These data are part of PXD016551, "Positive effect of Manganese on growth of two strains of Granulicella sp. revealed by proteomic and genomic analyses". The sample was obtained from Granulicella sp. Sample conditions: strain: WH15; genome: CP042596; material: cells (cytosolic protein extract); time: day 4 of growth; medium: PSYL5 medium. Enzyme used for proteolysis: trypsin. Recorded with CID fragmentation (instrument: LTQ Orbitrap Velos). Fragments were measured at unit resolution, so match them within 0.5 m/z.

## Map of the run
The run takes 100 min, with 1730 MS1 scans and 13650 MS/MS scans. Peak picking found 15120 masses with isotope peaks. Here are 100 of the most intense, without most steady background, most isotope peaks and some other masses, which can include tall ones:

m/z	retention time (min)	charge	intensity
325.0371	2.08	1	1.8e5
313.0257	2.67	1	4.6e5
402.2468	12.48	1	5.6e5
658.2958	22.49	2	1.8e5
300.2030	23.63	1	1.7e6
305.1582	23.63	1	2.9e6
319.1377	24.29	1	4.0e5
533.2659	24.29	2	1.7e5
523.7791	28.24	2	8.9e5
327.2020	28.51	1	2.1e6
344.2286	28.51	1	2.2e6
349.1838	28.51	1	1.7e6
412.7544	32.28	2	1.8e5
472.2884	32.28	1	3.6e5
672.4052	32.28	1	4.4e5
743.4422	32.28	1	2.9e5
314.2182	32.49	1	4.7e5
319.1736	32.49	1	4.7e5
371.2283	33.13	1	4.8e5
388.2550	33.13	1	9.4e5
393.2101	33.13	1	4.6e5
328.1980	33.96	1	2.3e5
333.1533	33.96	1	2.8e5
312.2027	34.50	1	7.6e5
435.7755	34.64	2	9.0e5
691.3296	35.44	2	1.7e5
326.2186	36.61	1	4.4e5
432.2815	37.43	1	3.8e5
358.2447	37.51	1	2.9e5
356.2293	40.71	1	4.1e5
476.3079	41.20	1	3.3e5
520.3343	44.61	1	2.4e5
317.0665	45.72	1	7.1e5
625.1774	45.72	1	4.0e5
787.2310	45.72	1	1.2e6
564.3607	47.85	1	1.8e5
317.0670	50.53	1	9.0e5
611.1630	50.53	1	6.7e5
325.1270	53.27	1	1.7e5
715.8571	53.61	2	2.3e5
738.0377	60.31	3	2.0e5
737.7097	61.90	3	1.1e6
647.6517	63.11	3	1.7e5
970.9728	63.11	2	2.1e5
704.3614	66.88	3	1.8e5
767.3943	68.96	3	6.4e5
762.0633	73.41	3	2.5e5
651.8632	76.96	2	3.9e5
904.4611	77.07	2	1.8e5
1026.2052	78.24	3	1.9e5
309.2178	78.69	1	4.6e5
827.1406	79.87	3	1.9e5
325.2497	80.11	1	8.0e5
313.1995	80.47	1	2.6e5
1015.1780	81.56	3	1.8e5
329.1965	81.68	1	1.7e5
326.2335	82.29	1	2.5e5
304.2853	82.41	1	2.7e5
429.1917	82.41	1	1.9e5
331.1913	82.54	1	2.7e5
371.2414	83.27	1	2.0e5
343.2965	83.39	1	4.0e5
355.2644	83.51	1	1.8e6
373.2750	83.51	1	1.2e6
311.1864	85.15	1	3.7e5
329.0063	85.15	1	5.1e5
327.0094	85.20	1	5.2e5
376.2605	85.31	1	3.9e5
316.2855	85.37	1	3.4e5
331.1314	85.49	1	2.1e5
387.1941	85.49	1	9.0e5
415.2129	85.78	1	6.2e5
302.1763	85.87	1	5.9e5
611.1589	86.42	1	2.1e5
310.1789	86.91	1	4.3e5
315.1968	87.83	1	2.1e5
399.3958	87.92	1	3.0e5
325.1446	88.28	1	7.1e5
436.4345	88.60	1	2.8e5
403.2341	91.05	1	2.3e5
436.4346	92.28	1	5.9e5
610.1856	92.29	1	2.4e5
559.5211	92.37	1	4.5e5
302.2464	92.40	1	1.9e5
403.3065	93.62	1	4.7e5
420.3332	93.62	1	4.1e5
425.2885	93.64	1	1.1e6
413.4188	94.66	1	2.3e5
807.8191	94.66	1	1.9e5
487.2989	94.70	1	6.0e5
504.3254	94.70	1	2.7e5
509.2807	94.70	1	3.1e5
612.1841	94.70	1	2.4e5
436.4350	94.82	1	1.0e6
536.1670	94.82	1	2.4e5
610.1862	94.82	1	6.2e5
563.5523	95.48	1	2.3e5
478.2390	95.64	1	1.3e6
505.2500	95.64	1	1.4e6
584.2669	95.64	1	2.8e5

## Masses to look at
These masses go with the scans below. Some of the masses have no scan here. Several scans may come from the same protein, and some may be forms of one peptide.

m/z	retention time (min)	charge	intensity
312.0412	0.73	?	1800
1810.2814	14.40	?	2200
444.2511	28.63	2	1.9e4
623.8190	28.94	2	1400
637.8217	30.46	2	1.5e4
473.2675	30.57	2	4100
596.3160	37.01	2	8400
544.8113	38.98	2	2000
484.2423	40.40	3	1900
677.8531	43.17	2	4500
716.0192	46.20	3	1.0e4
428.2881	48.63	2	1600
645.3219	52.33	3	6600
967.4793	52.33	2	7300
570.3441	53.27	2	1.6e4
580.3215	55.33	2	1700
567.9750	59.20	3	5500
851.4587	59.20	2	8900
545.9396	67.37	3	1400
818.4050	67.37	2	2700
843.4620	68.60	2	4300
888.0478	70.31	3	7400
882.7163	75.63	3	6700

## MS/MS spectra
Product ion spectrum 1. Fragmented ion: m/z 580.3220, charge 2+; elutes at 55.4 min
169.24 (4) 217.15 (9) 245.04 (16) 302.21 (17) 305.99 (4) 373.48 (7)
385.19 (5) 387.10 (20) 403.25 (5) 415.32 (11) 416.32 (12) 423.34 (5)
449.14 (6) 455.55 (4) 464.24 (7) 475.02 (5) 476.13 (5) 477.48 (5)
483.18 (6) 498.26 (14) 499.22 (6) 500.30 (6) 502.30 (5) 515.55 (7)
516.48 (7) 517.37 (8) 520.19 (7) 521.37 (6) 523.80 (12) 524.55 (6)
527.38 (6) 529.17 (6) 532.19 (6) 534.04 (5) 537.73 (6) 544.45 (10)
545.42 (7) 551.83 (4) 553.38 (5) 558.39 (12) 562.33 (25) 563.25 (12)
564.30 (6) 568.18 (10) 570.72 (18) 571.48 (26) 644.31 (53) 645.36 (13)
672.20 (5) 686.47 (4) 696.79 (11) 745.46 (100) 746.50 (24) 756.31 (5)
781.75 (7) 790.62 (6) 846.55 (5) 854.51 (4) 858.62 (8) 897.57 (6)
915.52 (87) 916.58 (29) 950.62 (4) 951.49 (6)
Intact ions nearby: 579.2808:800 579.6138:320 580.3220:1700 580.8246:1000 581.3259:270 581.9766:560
Potential peptides:
  IMGITPQIMR | almost certain, 99%
Source protein: Polyribonucleotide nucleotidyltransferase (pnp, A0A7W8E554, Granulicella aggregans)
Fragment assignments:
217.15  a2
245.04  b2
302.21  b3
415.32  b4
498.26  b5-H2O
516.48  b5
523.80  y9++
571.48  precursor-H2O++
644.31  y5
645.36  y5 iso1
745.46  y6
746.50  y6 iso1
854.51  b8
858.62  y7
897.57  y8-H2O
915.52  y8
916.58  y8 iso1

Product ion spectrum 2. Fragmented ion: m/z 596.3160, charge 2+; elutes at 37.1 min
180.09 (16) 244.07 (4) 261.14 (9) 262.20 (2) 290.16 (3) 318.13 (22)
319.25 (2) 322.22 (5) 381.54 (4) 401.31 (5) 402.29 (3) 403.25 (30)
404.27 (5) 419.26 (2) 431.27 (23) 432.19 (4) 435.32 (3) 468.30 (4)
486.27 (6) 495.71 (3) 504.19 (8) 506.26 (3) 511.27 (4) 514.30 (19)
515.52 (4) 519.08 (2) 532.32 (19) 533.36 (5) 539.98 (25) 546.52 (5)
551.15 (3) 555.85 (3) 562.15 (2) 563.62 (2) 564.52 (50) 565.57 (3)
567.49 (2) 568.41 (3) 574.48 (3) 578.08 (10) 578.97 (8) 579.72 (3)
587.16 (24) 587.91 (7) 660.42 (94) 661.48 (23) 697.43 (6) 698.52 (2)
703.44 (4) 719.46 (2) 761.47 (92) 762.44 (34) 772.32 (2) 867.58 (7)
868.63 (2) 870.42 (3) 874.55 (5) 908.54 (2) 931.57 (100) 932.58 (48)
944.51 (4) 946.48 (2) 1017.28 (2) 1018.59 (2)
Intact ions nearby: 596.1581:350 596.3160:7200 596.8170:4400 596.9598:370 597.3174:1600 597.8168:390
Potential peptides:
  IM(+15.99)GITPQIM(+15.99)R | almost certain, 99%
Source protein: Polyribonucleotide nucleotidyltransferase (pnp, A0A7W8E554, Granulicella aggregans)
Fragment assignments:
261.14  b2
290.16  a3
318.13  b3
322.22  y2
403.25  a4
431.27  b4
432.19  b4 iso1
435.32  y3
514.30  b5-H2O
532.32  b5
533.36  b5 iso1
539.98  y9++
587.16  precursor-H2O++
660.42  y5
661.48  y5 iso1
761.47  y6
762.44  y6 iso1
870.42  b8
874.55  y7
931.57  y8
932.58  y8 iso1

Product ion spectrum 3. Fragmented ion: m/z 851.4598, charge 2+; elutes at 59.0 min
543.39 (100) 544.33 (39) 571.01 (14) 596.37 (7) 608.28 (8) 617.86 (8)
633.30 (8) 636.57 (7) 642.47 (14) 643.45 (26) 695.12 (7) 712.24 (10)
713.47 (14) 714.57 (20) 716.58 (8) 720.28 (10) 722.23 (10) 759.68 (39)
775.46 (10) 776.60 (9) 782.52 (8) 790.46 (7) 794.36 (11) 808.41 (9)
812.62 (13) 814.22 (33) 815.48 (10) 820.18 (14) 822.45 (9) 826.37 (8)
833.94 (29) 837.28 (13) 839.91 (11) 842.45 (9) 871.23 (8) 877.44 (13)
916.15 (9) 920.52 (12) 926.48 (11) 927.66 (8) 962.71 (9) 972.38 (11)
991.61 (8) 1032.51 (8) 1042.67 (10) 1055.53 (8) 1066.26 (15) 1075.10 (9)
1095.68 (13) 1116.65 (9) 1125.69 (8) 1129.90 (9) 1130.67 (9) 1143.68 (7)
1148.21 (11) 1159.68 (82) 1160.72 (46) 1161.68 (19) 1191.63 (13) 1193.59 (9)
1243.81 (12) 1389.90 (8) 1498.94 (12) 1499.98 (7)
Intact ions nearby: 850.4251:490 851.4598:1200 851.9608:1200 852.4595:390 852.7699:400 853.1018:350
Potential peptides:
  AIQM(+15.99)ISDITAVPEIGK | almost certain, 99%
Source protein: Polyribonucleotide nucleotidyltransferase (pnp, A0A7W8E554, Granulicella aggregans)
Fragment assignments:
543.39  y5
544.33  y5 iso1
642.47  y6
643.45  b6-NH3
713.47  y7
759.68  y14++
775.46  b7
842.45  precursor-H2O++
1032.51  a10
1042.67  y10
1159.68  b11
1160.72  b11 iso1
1389.90  y13
1498.94  b14

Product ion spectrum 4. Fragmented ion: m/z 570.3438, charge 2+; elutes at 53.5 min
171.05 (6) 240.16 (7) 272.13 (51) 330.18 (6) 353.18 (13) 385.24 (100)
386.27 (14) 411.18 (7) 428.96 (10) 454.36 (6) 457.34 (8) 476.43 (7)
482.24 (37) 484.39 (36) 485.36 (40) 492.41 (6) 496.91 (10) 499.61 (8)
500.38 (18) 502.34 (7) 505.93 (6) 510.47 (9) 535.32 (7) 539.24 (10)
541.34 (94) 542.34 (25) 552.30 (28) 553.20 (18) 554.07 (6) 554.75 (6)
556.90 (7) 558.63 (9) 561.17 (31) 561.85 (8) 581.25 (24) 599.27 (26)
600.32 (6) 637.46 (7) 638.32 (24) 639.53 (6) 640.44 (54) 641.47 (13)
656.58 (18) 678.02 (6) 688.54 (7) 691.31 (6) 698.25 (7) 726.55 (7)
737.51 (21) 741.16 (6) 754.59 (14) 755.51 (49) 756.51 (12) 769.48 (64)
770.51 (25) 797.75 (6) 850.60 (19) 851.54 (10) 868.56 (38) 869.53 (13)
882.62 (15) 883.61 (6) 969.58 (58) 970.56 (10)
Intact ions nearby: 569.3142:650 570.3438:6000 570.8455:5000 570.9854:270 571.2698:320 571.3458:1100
Potential peptides:
  AVTVEVGVLPR | almost certain, 99%
Source protein: a variant or close relative of Polyribonucleotide nucleotidyltransferase (pnp, A0A7W8E554, Granulicella aggregans)
Fragment assignments:
171.05  b2
272.13  y2 or b3
353.18  b4-H2O
385.24  y3
386.27  y3 iso1
482.24  b5-H2O
484.39  y4
485.36  y9++
500.38  b5
541.34  y5
542.34  y5 iso1
561.17  precursor-H2O++
599.27  b6
600.32  b6 iso1
638.32  b7-H2O
640.44  y6
641.47  y6 iso1
737.51  b8-H2O
755.51  b8
756.51  b8 iso1
769.48  y7
770.51  y7 iso1
850.60  b9-H2O or y8-H2O
868.56  y8
869.53  y8 iso1
969.58  y9
970.56  y9 iso1

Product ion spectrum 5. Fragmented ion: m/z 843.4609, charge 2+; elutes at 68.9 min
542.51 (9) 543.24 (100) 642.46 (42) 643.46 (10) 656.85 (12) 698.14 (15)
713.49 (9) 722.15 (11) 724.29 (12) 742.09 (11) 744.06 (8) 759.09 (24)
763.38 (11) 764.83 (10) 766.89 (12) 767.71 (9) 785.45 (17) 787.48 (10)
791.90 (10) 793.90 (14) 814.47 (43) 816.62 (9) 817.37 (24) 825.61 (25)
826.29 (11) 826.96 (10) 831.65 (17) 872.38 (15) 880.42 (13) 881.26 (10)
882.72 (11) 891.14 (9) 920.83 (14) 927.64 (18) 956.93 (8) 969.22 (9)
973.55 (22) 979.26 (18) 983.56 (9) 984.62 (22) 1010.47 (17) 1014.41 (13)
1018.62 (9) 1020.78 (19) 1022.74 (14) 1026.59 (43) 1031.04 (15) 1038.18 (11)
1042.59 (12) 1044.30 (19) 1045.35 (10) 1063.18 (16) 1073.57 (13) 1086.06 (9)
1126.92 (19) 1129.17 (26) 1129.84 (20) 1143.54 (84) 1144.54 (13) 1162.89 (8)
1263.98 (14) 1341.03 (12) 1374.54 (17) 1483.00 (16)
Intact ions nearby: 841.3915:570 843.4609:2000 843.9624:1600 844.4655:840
Relative to scan 3, the neutral mass is about 16.00 Da lighter. Recurring here: that scan's y5, y6, y7 and y10. Moved by the same mass: that scan's b11 to 1143.54.
Potential peptides:
  AIQMISDITAVPEIGK | almost certain, 99%
Source protein: Polyribonucleotide nucleotidyltransferase (pnp, A0A7W8E554, Granulicella aggregans)
Fragment assignments:
543.24  y5
642.46  y6
643.46  y6 iso1
713.49  y7
814.47  y8
872.38  b8
927.64  y9
973.55  b9
1026.59  b10-H2O
1042.59  y10
1143.54  b11
1144.54  b11 iso1

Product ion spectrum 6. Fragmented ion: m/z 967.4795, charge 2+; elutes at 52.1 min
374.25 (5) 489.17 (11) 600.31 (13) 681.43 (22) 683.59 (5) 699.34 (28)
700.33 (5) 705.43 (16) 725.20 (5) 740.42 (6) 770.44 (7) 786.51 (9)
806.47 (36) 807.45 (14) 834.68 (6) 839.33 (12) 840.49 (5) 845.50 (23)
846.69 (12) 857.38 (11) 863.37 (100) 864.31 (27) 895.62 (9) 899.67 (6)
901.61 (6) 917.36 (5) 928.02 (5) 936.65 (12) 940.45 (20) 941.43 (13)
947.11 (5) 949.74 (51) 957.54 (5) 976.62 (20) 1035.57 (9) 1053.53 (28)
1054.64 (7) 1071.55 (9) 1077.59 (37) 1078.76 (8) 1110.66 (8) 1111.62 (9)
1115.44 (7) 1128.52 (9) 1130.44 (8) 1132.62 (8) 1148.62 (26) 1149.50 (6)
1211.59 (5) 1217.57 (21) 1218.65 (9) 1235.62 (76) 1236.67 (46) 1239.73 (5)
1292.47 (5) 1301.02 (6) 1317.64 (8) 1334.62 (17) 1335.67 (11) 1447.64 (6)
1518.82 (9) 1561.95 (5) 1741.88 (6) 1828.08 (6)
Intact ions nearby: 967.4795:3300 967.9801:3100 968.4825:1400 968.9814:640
Potential peptides:
  GETQALVSATLGTTDDAQR | almost certain, 99%
Source protein: Polyribonucleotide nucleotidyltransferase (pnp, A0A7W8E554, Granulicella aggregans)
Fragment assignments:
374.25  y3
489.17  y4
600.31  b6
681.43  b7-H2O
699.34  b7
700.33  b7 iso1
705.43  y6
786.51  b8
806.47  y7
807.45  y7 iso1
839.33  b9-H2O
845.50  y8-H2O
846.69  y8-H2O iso1
857.38  b9
863.37  y8
864.31  y8 iso1
940.45  b10-H2O
941.43  b10-H2O iso1
976.62  y9
1053.53  b11-H2O
1071.55  b11
1077.59  y10
1078.76  y10 iso1
1110.66  b12-H2O
1111.62  b12-NH3
1128.52  b12
1130.44  y11-H2O
1148.62  y11
1149.50  y11 iso1
1211.59  b13-H2O
1217.57  y12-H2O
1218.65  y12-H2O iso1
1235.62  y12
1236.67  y12 iso1
1317.64  y13-NH3
1334.62  y13
1335.67  y13 iso1
1447.64  y14
1518.82  y15
1741.88  b18-H2O

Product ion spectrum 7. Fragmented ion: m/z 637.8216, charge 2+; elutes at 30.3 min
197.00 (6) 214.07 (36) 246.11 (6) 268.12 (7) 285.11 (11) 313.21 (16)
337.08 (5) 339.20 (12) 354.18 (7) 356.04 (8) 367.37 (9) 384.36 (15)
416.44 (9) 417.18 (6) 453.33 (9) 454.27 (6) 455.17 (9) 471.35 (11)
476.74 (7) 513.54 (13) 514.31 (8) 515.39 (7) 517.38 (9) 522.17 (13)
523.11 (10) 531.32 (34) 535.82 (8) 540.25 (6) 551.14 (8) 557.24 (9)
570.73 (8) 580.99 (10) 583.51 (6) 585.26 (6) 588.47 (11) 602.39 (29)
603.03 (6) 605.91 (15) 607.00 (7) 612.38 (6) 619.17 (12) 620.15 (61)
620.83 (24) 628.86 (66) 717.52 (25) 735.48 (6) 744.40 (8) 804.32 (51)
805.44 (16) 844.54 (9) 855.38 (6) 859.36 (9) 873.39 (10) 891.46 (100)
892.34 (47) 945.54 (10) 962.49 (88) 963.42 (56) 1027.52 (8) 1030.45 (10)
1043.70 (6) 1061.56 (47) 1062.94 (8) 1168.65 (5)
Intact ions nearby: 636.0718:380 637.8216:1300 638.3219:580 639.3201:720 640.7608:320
Potential peptides:
  VNVASSDADGLAR | almost certain, 99%
Source protein: Polyribonucleotide nucleotidyltransferase (pnp, A0A7W8E554, Granulicella aggregans)
Fragment assignments:
197.00  b2-NH3
214.07  b2
246.11  y2
285.11  a3
313.21  b3
367.37  b4-NH3
384.36  b4
416.44  y4
453.33  b5-H2O
471.35  b5
531.32  y5
540.25  b6-H2O
585.26  y6-NH3
588.47  y12++
602.39  y6
628.86  precursor-H2O++
717.52  y7
744.40  b8
804.32  y8
805.44  y8 iso1
859.36  b9
873.39  y9-H2O
891.46  y9
892.34  y9 iso1
945.54  y10-NH3
962.49  y10
963.42  y10 iso1
1043.70  y11-H2O
1061.56  y11

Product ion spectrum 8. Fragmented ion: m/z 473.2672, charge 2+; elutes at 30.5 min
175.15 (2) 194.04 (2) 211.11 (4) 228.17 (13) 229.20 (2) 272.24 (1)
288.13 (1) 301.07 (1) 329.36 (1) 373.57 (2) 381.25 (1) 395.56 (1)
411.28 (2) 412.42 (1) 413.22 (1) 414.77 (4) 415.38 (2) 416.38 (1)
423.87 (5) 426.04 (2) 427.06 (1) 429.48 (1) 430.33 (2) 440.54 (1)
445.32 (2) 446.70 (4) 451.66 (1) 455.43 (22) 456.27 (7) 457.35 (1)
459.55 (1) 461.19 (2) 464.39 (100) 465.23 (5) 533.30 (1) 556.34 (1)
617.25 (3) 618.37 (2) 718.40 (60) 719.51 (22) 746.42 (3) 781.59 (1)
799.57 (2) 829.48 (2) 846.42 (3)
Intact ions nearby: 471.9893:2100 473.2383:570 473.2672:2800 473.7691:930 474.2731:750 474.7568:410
Potential peptides:
  VQTEDIIK | highly likely, 95%
Source protein: Small ribosomal subunit protein bS21 (rpsU, A0A7W7ZC72, Granulicella aggregans)
Fragment assignments:
211.11  b2-NH3
228.17  b2
414.77  y7-H2O++
423.87  y7++
464.39  precursor-H2O++
617.25  y5
718.40  y6
719.51  y6 iso1
829.48  y7-NH3
846.42  y7

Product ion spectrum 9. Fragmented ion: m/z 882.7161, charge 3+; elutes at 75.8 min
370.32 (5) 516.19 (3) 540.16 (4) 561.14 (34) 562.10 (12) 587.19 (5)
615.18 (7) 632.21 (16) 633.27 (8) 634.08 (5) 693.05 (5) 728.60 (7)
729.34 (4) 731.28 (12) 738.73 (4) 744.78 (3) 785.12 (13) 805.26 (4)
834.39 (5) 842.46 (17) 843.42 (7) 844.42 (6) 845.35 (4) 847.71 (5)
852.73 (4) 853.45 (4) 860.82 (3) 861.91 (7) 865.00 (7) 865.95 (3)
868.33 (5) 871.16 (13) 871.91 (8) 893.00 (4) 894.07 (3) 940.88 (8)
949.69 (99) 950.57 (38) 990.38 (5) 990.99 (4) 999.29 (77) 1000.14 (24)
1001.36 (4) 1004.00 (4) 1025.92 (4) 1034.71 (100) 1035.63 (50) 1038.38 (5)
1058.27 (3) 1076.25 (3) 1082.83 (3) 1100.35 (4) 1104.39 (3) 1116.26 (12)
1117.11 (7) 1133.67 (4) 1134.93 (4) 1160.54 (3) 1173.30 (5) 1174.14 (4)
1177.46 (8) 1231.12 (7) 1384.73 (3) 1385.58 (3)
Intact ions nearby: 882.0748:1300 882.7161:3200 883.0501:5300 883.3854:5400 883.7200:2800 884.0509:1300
Potential peptides: unknown

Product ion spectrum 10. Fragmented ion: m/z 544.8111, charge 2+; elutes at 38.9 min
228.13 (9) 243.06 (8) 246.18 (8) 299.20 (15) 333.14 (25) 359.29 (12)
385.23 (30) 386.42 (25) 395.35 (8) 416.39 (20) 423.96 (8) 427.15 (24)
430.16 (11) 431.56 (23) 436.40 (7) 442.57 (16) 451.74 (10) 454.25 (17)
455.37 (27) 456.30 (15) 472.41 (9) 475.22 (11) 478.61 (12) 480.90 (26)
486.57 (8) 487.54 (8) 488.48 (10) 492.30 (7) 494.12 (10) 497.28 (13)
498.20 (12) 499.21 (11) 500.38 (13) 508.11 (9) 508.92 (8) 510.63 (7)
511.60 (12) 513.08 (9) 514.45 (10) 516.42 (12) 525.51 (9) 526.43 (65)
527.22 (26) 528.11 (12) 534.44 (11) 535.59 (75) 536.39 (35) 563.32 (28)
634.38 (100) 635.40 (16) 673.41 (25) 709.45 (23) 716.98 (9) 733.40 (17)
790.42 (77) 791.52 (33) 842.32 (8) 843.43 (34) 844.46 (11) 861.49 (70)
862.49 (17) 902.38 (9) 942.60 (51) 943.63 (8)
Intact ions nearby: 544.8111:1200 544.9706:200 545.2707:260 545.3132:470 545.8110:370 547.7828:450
Potential peptides:
  GAVAGVAM(+15.99)GLVK | almost certain, 99%
Source protein: Polyribonucleotide nucleotidyltransferase (pnp, A0A7W8E554, Granulicella aggregans)
Fragment assignments:
228.13  b3
246.18  y2
299.20  b4
359.29  y3
416.39  y4
455.37  b6
480.90  y10++
516.42  y11++
526.43  b7
535.59  precursor-H2O++
563.32  y5
634.38  y6
635.40  y6 iso1
673.41  b8
733.40  y7
790.42  y8
791.52  y8 iso1
843.43  b10
861.49  y9
862.49  y9 iso1
942.60  b11
943.63  b11 iso1

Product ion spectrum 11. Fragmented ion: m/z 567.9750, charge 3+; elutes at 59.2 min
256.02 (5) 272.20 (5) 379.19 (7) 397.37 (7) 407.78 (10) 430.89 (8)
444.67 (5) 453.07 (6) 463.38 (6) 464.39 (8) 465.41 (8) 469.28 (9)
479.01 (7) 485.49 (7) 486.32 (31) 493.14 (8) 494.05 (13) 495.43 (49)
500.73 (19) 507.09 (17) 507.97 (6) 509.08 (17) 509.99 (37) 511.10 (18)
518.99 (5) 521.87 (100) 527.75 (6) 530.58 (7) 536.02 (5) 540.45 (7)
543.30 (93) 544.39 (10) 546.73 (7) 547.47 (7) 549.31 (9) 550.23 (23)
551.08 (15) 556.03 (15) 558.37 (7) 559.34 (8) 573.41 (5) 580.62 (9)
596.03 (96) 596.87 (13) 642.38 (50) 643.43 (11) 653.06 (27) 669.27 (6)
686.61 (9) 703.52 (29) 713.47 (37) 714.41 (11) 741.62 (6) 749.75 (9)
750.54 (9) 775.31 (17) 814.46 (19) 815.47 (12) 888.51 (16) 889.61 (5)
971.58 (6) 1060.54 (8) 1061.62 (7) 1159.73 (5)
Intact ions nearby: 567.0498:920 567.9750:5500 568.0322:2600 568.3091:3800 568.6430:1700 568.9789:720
Same neutral mass as scan 3, at another charge and at about the same time. Shared peaks include that scan's b7, b11, y5, y6 and y7.
Potential peptides:
  AIQM(+15.99)ISDITAVPEIGK | almost certain, 99%
Source protein: Polyribonucleotide nucleotidyltransferase (pnp, A0A7W8E554, Granulicella aggregans)
Fragment assignments:
272.20  y5++
407.78  y8++
444.67  b8++
464.39  y9++
486.32  b9-H2O++
495.43  b9++
521.87  y10++
543.30  y5
544.39  y5 iso1
573.41  b5
580.62  b11++
642.38  y6
643.43  y6 iso1
713.47  y7
714.41  y7 iso1
749.75  b14++
775.31  b7
814.46  y8
815.47  y8 iso1
888.51  b8
889.61  b8 iso1
971.58  b9-H2O
1060.54  b10
1061.62  b10 iso1
1159.73  b11

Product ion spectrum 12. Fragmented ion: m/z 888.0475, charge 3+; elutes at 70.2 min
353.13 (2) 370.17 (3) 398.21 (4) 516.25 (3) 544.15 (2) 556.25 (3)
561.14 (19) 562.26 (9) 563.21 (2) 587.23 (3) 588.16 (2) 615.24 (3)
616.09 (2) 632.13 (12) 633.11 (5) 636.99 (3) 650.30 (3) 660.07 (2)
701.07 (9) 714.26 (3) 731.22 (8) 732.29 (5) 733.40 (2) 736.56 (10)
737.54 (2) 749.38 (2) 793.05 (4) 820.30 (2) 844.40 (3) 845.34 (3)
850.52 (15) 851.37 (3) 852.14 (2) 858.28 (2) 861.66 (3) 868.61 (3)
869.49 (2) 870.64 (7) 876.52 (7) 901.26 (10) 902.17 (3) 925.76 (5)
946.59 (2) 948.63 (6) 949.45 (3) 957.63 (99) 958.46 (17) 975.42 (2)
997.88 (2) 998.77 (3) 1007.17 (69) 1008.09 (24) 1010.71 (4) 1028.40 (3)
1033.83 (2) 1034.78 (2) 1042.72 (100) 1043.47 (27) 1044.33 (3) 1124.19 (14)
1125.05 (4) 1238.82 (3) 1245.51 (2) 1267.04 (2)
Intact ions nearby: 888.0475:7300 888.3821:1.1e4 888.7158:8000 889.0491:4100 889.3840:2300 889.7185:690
Potential peptides: none found

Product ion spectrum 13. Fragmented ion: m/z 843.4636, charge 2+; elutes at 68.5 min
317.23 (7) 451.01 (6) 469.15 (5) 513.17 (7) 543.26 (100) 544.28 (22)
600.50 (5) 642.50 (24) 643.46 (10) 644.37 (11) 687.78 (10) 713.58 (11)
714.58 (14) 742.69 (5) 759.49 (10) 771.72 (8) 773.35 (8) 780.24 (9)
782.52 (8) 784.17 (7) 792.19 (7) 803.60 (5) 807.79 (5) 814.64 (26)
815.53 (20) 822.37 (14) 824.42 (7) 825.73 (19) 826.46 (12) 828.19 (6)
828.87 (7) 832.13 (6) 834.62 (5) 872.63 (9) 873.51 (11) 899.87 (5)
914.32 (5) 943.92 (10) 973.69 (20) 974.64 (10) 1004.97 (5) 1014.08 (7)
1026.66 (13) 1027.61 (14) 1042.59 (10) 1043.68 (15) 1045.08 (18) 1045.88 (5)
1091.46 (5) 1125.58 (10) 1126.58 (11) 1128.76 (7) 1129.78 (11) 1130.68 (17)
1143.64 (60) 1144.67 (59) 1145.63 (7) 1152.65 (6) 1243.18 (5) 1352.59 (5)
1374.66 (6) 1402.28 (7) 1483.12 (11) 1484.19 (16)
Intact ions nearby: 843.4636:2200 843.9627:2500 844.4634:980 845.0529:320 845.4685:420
The same precursor as scan 5 and at about the same time. The peaks in common include scan 5's b8, b9, b11, y5, y6, y7, y8 and y10.
Potential peptides:
  AIQMISDITAVPEIGK | almost certain, 99%
Source protein: Polyribonucleotide nucleotidyltransferase (pnp, A0A7W8E554, Granulicella aggregans)
Fragment assignments:
317.23  y3
543.26  y5
544.28  y5 iso1
642.50  y6
643.46  y6 iso1
644.37  b6
687.78  y13++
713.58  y7
759.49  b7
814.64  y8
834.62  precursor-H2O++
872.63  b8
973.69  b9
974.64  b9 iso1
1026.66  b10-H2O
1027.61  b10-NH3
1042.59  y10
1125.58  b11-H2O
1126.58  b11-NH3
1129.78  y11
1143.64  b11
1483.12  b14

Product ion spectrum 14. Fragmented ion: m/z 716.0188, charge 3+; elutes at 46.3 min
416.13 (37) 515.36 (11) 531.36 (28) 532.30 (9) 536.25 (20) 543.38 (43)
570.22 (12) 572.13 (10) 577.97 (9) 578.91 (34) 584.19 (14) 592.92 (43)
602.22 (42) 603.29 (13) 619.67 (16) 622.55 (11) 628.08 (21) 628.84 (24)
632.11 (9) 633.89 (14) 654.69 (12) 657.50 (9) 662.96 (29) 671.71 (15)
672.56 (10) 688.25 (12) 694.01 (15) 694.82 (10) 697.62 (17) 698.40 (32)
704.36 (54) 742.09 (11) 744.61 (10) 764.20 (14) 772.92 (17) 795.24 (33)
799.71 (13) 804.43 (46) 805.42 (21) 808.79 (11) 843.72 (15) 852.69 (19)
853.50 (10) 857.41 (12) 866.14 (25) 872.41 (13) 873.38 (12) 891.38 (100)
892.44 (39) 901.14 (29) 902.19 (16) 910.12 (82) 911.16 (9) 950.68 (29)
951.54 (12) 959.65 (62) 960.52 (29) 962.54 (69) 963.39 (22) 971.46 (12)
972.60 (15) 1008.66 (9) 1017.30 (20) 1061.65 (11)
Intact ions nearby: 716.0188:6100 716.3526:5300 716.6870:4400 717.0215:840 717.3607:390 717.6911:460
Potential peptides: unknown

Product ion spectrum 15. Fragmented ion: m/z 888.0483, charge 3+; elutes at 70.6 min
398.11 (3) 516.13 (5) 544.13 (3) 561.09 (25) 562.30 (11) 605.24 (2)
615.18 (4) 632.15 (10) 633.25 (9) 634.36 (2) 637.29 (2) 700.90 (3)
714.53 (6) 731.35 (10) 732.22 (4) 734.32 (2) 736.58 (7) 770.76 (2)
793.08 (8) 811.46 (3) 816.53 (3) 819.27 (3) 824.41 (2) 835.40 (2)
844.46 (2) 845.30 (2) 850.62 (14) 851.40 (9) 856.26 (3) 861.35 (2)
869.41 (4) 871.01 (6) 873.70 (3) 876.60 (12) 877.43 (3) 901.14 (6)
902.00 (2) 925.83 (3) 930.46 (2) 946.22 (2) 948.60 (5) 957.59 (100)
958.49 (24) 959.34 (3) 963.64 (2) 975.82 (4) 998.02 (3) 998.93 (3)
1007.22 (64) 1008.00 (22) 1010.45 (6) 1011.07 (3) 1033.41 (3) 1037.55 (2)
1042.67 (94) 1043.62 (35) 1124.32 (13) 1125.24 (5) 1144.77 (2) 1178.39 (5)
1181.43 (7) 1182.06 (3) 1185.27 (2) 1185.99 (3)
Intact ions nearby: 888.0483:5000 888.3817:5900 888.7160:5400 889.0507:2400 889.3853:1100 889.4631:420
Potential peptides: none found

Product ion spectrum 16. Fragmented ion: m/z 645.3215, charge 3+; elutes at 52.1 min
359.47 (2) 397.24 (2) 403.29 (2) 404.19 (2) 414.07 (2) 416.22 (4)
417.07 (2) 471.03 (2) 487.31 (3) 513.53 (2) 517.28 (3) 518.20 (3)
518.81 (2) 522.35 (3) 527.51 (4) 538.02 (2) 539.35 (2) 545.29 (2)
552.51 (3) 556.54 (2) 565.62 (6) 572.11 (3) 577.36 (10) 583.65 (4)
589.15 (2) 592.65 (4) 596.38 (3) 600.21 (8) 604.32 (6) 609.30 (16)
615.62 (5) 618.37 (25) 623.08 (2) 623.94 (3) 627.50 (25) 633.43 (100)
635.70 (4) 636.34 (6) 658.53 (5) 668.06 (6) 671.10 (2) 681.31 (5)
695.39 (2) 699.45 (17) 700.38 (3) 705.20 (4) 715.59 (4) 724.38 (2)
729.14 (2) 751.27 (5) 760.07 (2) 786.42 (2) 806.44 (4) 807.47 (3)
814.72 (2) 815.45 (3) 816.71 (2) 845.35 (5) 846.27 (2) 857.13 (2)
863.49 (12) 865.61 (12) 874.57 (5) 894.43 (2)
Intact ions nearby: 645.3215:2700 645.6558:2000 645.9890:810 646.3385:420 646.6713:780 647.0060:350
Same neutral mass as scan 6, in a different charge state and at about the same time. Shared peaks include that scan's b6, b7, y7 and y8.
Potential peptides:
  GETQALVSATLGTTDDAQR | almost certain, 99%
Source protein: Polyribonucleotide nucleotidyltransferase (pnp, A0A7W8E554, Granulicella aggregans)
Fragment assignments:
416.22  b4
487.31  b5
600.21  b6
604.32  y5
609.30  y12-H2O++
618.37  y12++
699.45  b7
700.38  b7 iso1
724.38  y14++
806.44  y7
863.49  y8
865.61  y17-H2O++
874.57  y17++

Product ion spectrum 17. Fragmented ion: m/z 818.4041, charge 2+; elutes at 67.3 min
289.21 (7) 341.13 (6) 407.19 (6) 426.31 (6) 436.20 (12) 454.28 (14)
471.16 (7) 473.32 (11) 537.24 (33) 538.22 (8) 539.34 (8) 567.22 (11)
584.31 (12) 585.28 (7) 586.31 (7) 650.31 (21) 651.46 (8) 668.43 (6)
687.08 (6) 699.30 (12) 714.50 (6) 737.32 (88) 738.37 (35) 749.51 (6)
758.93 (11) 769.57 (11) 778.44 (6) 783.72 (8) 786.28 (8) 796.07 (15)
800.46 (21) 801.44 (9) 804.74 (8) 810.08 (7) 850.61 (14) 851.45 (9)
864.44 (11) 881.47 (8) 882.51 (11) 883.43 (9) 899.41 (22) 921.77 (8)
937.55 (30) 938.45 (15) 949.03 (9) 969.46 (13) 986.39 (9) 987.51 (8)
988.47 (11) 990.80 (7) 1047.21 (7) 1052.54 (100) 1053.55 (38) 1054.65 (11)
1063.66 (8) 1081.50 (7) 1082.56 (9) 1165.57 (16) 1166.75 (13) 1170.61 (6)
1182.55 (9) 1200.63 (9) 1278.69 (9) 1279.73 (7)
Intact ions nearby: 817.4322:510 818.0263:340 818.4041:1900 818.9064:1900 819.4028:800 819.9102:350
Potential peptides:
  NAGDLIDSLSLTM(+15.99)NR | almost certain, 99%
Source protein: ATP synthase gamma chain (atpG, A0A7W7ZAF7, Granulicella aggregans)
Fragment assignments:
289.21  y2
341.13  b4-NH3
436.20  y3
454.28  b5-NH3
471.16  b5
537.24  y4
538.22  y4 iso1
567.22  b6-NH3
584.31  b6
650.31  y5
651.46  y5 iso1
699.30  b7
737.32  y6
738.37  y6 iso1
786.28  b8
881.47  b9-H2O
899.41  b9
937.55  y8
938.45  y8 iso1
969.46  b10-NH3
986.39  b10
1052.54  y9
1053.55  y9 iso1
1081.50  b11-H2O
1082.56  b11-NH3
1165.57  y10
1166.75  y10 iso1
1182.55  b12-H2O
1200.63  b12
1278.69  y11
1279.73  y11 iso1

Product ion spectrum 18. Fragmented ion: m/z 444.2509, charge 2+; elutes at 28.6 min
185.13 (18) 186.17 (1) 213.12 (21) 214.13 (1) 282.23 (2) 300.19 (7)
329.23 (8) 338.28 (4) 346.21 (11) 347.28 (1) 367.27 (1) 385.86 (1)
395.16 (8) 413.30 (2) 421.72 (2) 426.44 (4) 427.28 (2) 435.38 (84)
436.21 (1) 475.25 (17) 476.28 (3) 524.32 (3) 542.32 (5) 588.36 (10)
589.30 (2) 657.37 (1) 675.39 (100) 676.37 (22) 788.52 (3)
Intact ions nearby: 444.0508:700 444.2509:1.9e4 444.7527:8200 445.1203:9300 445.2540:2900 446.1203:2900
Potential peptides:
  VLSIEGNR | almost certain, 99%
Source protein: Polyribonucleotide nucleotidyltransferase (pnp, A0A7W8E554, Granulicella aggregans)
Fragment assignments:
185.13  a2
213.12  b2
282.23  b3-H2O
300.19  b3
329.23  y3-NH3 or y6-H2O++
338.28  y6++
346.21  y3
395.16  y7++ or b4-H2O
413.30  b4
435.38  precursor-H2O++
475.25  y4
476.28  y4 iso1
524.32  b5-H2O
542.32  b5
588.36  y5
589.30  y5 iso1
657.37  y6-H2O
675.39  y6
676.37  y6 iso1
788.52  y7

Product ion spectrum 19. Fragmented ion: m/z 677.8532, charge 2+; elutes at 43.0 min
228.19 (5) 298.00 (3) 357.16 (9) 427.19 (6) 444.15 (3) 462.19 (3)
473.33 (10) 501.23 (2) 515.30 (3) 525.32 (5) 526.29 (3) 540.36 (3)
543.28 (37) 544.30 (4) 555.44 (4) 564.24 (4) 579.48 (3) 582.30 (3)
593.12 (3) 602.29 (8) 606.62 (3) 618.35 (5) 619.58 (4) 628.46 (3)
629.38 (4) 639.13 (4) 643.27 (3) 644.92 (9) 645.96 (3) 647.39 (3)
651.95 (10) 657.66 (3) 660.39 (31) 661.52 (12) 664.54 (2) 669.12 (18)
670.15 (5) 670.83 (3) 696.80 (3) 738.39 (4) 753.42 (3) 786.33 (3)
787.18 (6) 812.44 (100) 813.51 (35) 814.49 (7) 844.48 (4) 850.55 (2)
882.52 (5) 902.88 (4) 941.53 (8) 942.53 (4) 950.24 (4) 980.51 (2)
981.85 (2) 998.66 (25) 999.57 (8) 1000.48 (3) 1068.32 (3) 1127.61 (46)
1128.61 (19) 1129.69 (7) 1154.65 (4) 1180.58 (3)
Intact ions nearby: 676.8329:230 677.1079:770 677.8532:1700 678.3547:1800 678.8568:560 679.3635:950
Potential peptides:
  VQEGEPLENALR | almost certain, 99%
Source protein: Small ribosomal subunit protein bS21 (rpsU, A0A7W7ZC72, Granulicella aggregans)
Fragment assignments:
228.19  b2
357.16  b3
473.33  y4
515.30  a5
525.32  b5-H2O
543.28  b5
544.30  b5 iso1
602.29  y5
628.46  y11++
669.12  precursor-H2O++
753.42  b7
812.44  y7
813.51  y7 iso1
882.52  b8
941.53  y8
942.53  y8 iso1
980.51  y9-H2O
998.66  y9
999.57  y9 iso1
1127.61  y10
1128.61  y10 iso1
1180.58  b11

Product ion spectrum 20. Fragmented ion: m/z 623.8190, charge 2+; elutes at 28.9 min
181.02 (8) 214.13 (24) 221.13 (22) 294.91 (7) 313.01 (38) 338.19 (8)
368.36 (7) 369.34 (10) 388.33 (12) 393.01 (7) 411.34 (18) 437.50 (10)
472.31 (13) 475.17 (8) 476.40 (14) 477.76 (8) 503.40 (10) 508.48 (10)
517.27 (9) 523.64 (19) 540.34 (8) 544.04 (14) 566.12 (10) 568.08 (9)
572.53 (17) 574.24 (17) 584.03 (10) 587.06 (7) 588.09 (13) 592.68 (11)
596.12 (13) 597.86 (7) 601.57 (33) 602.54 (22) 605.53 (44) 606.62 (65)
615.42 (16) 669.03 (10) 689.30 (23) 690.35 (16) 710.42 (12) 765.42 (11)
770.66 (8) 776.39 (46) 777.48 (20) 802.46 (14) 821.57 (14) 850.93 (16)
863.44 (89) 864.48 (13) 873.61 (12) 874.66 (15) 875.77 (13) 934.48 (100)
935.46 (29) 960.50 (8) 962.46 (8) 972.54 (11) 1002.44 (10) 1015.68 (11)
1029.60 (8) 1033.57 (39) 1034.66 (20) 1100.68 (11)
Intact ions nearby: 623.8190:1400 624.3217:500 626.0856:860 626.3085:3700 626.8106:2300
Potential peptides:
  VNVASSDADGLAK | almost certain, 99%
Source protein: a variant or close relative of Polyribonucleotide nucleotidyltransferase (pnp, A0A7W8E554, Granulicella aggregans)
Fragment assignments:
214.13  b2
313.01  b3
388.33  y4
503.40  y5
517.27  y11++
540.34  b6-H2O
574.24  y6
689.30  y7
776.39  y8
777.48  y8 iso1
863.44  y9
864.48  y9 iso1
934.48  y10
935.46  y10 iso1
1029.60  b11
1033.57  y11
1034.66  y11 iso1
1100.68  b12

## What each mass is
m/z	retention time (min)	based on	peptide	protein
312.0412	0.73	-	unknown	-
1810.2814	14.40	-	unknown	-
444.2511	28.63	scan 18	VLSIEGNR	pnp
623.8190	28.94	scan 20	VNVASSDADGLAK	a variant or close relative of pnp
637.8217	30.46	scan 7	VNVASSDADGLAR	pnp
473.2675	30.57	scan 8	VQTEDIIK	rpsU
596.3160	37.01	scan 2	IM(+15.99)GITPQIM(+15.99)R	pnp
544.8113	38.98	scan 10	GAVAGVAM(+15.99)GLVK	pnp
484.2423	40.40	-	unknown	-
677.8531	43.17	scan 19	VQEGEPLENALR	rpsU
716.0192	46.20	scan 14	unknown	-
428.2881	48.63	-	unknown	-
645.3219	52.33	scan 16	GETQALVSATLGTTDDAQR	pnp
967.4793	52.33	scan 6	GETQALVSATLGTTDDAQR	pnp
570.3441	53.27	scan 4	AVTVEVGVLPR	a variant or close relative of pnp
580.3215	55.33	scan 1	IMGITPQIMR	pnp
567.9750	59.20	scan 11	AIQM(+15.99)ISDITAVPEIGK	pnp
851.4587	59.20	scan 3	AIQM(+15.99)ISDITAVPEIGK	pnp
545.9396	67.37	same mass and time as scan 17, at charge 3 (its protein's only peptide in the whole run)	NAGDLIDSLSLTM(+15.99)NR	atpG (rests on one peptide)
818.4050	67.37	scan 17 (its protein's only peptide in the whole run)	NAGDLIDSLSLTM(+15.99)NR	atpG (rests on one peptide)
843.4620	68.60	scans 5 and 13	AIQMISDITAVPEIGK	pnp
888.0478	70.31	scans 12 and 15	unknown	-
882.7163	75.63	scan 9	unknown	-

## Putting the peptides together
- Scans 1, 2, 3, 4, 5, 6, 7, 10, 11, 13, 16, 18 and 20: 8 peptides of Polyribonucleotide nucleotidyltransferase (pnp, A0A7W8E554, Granulicella aggregans) or of its close relatives.
- Scans 8 and 19: 2 peptides of Small ribosomal subunit protein bS21 (rpsU, A0A7W7ZC72, Granulicella aggregans). These scans cover residues 6-17 and 23-30 of its 65 residues.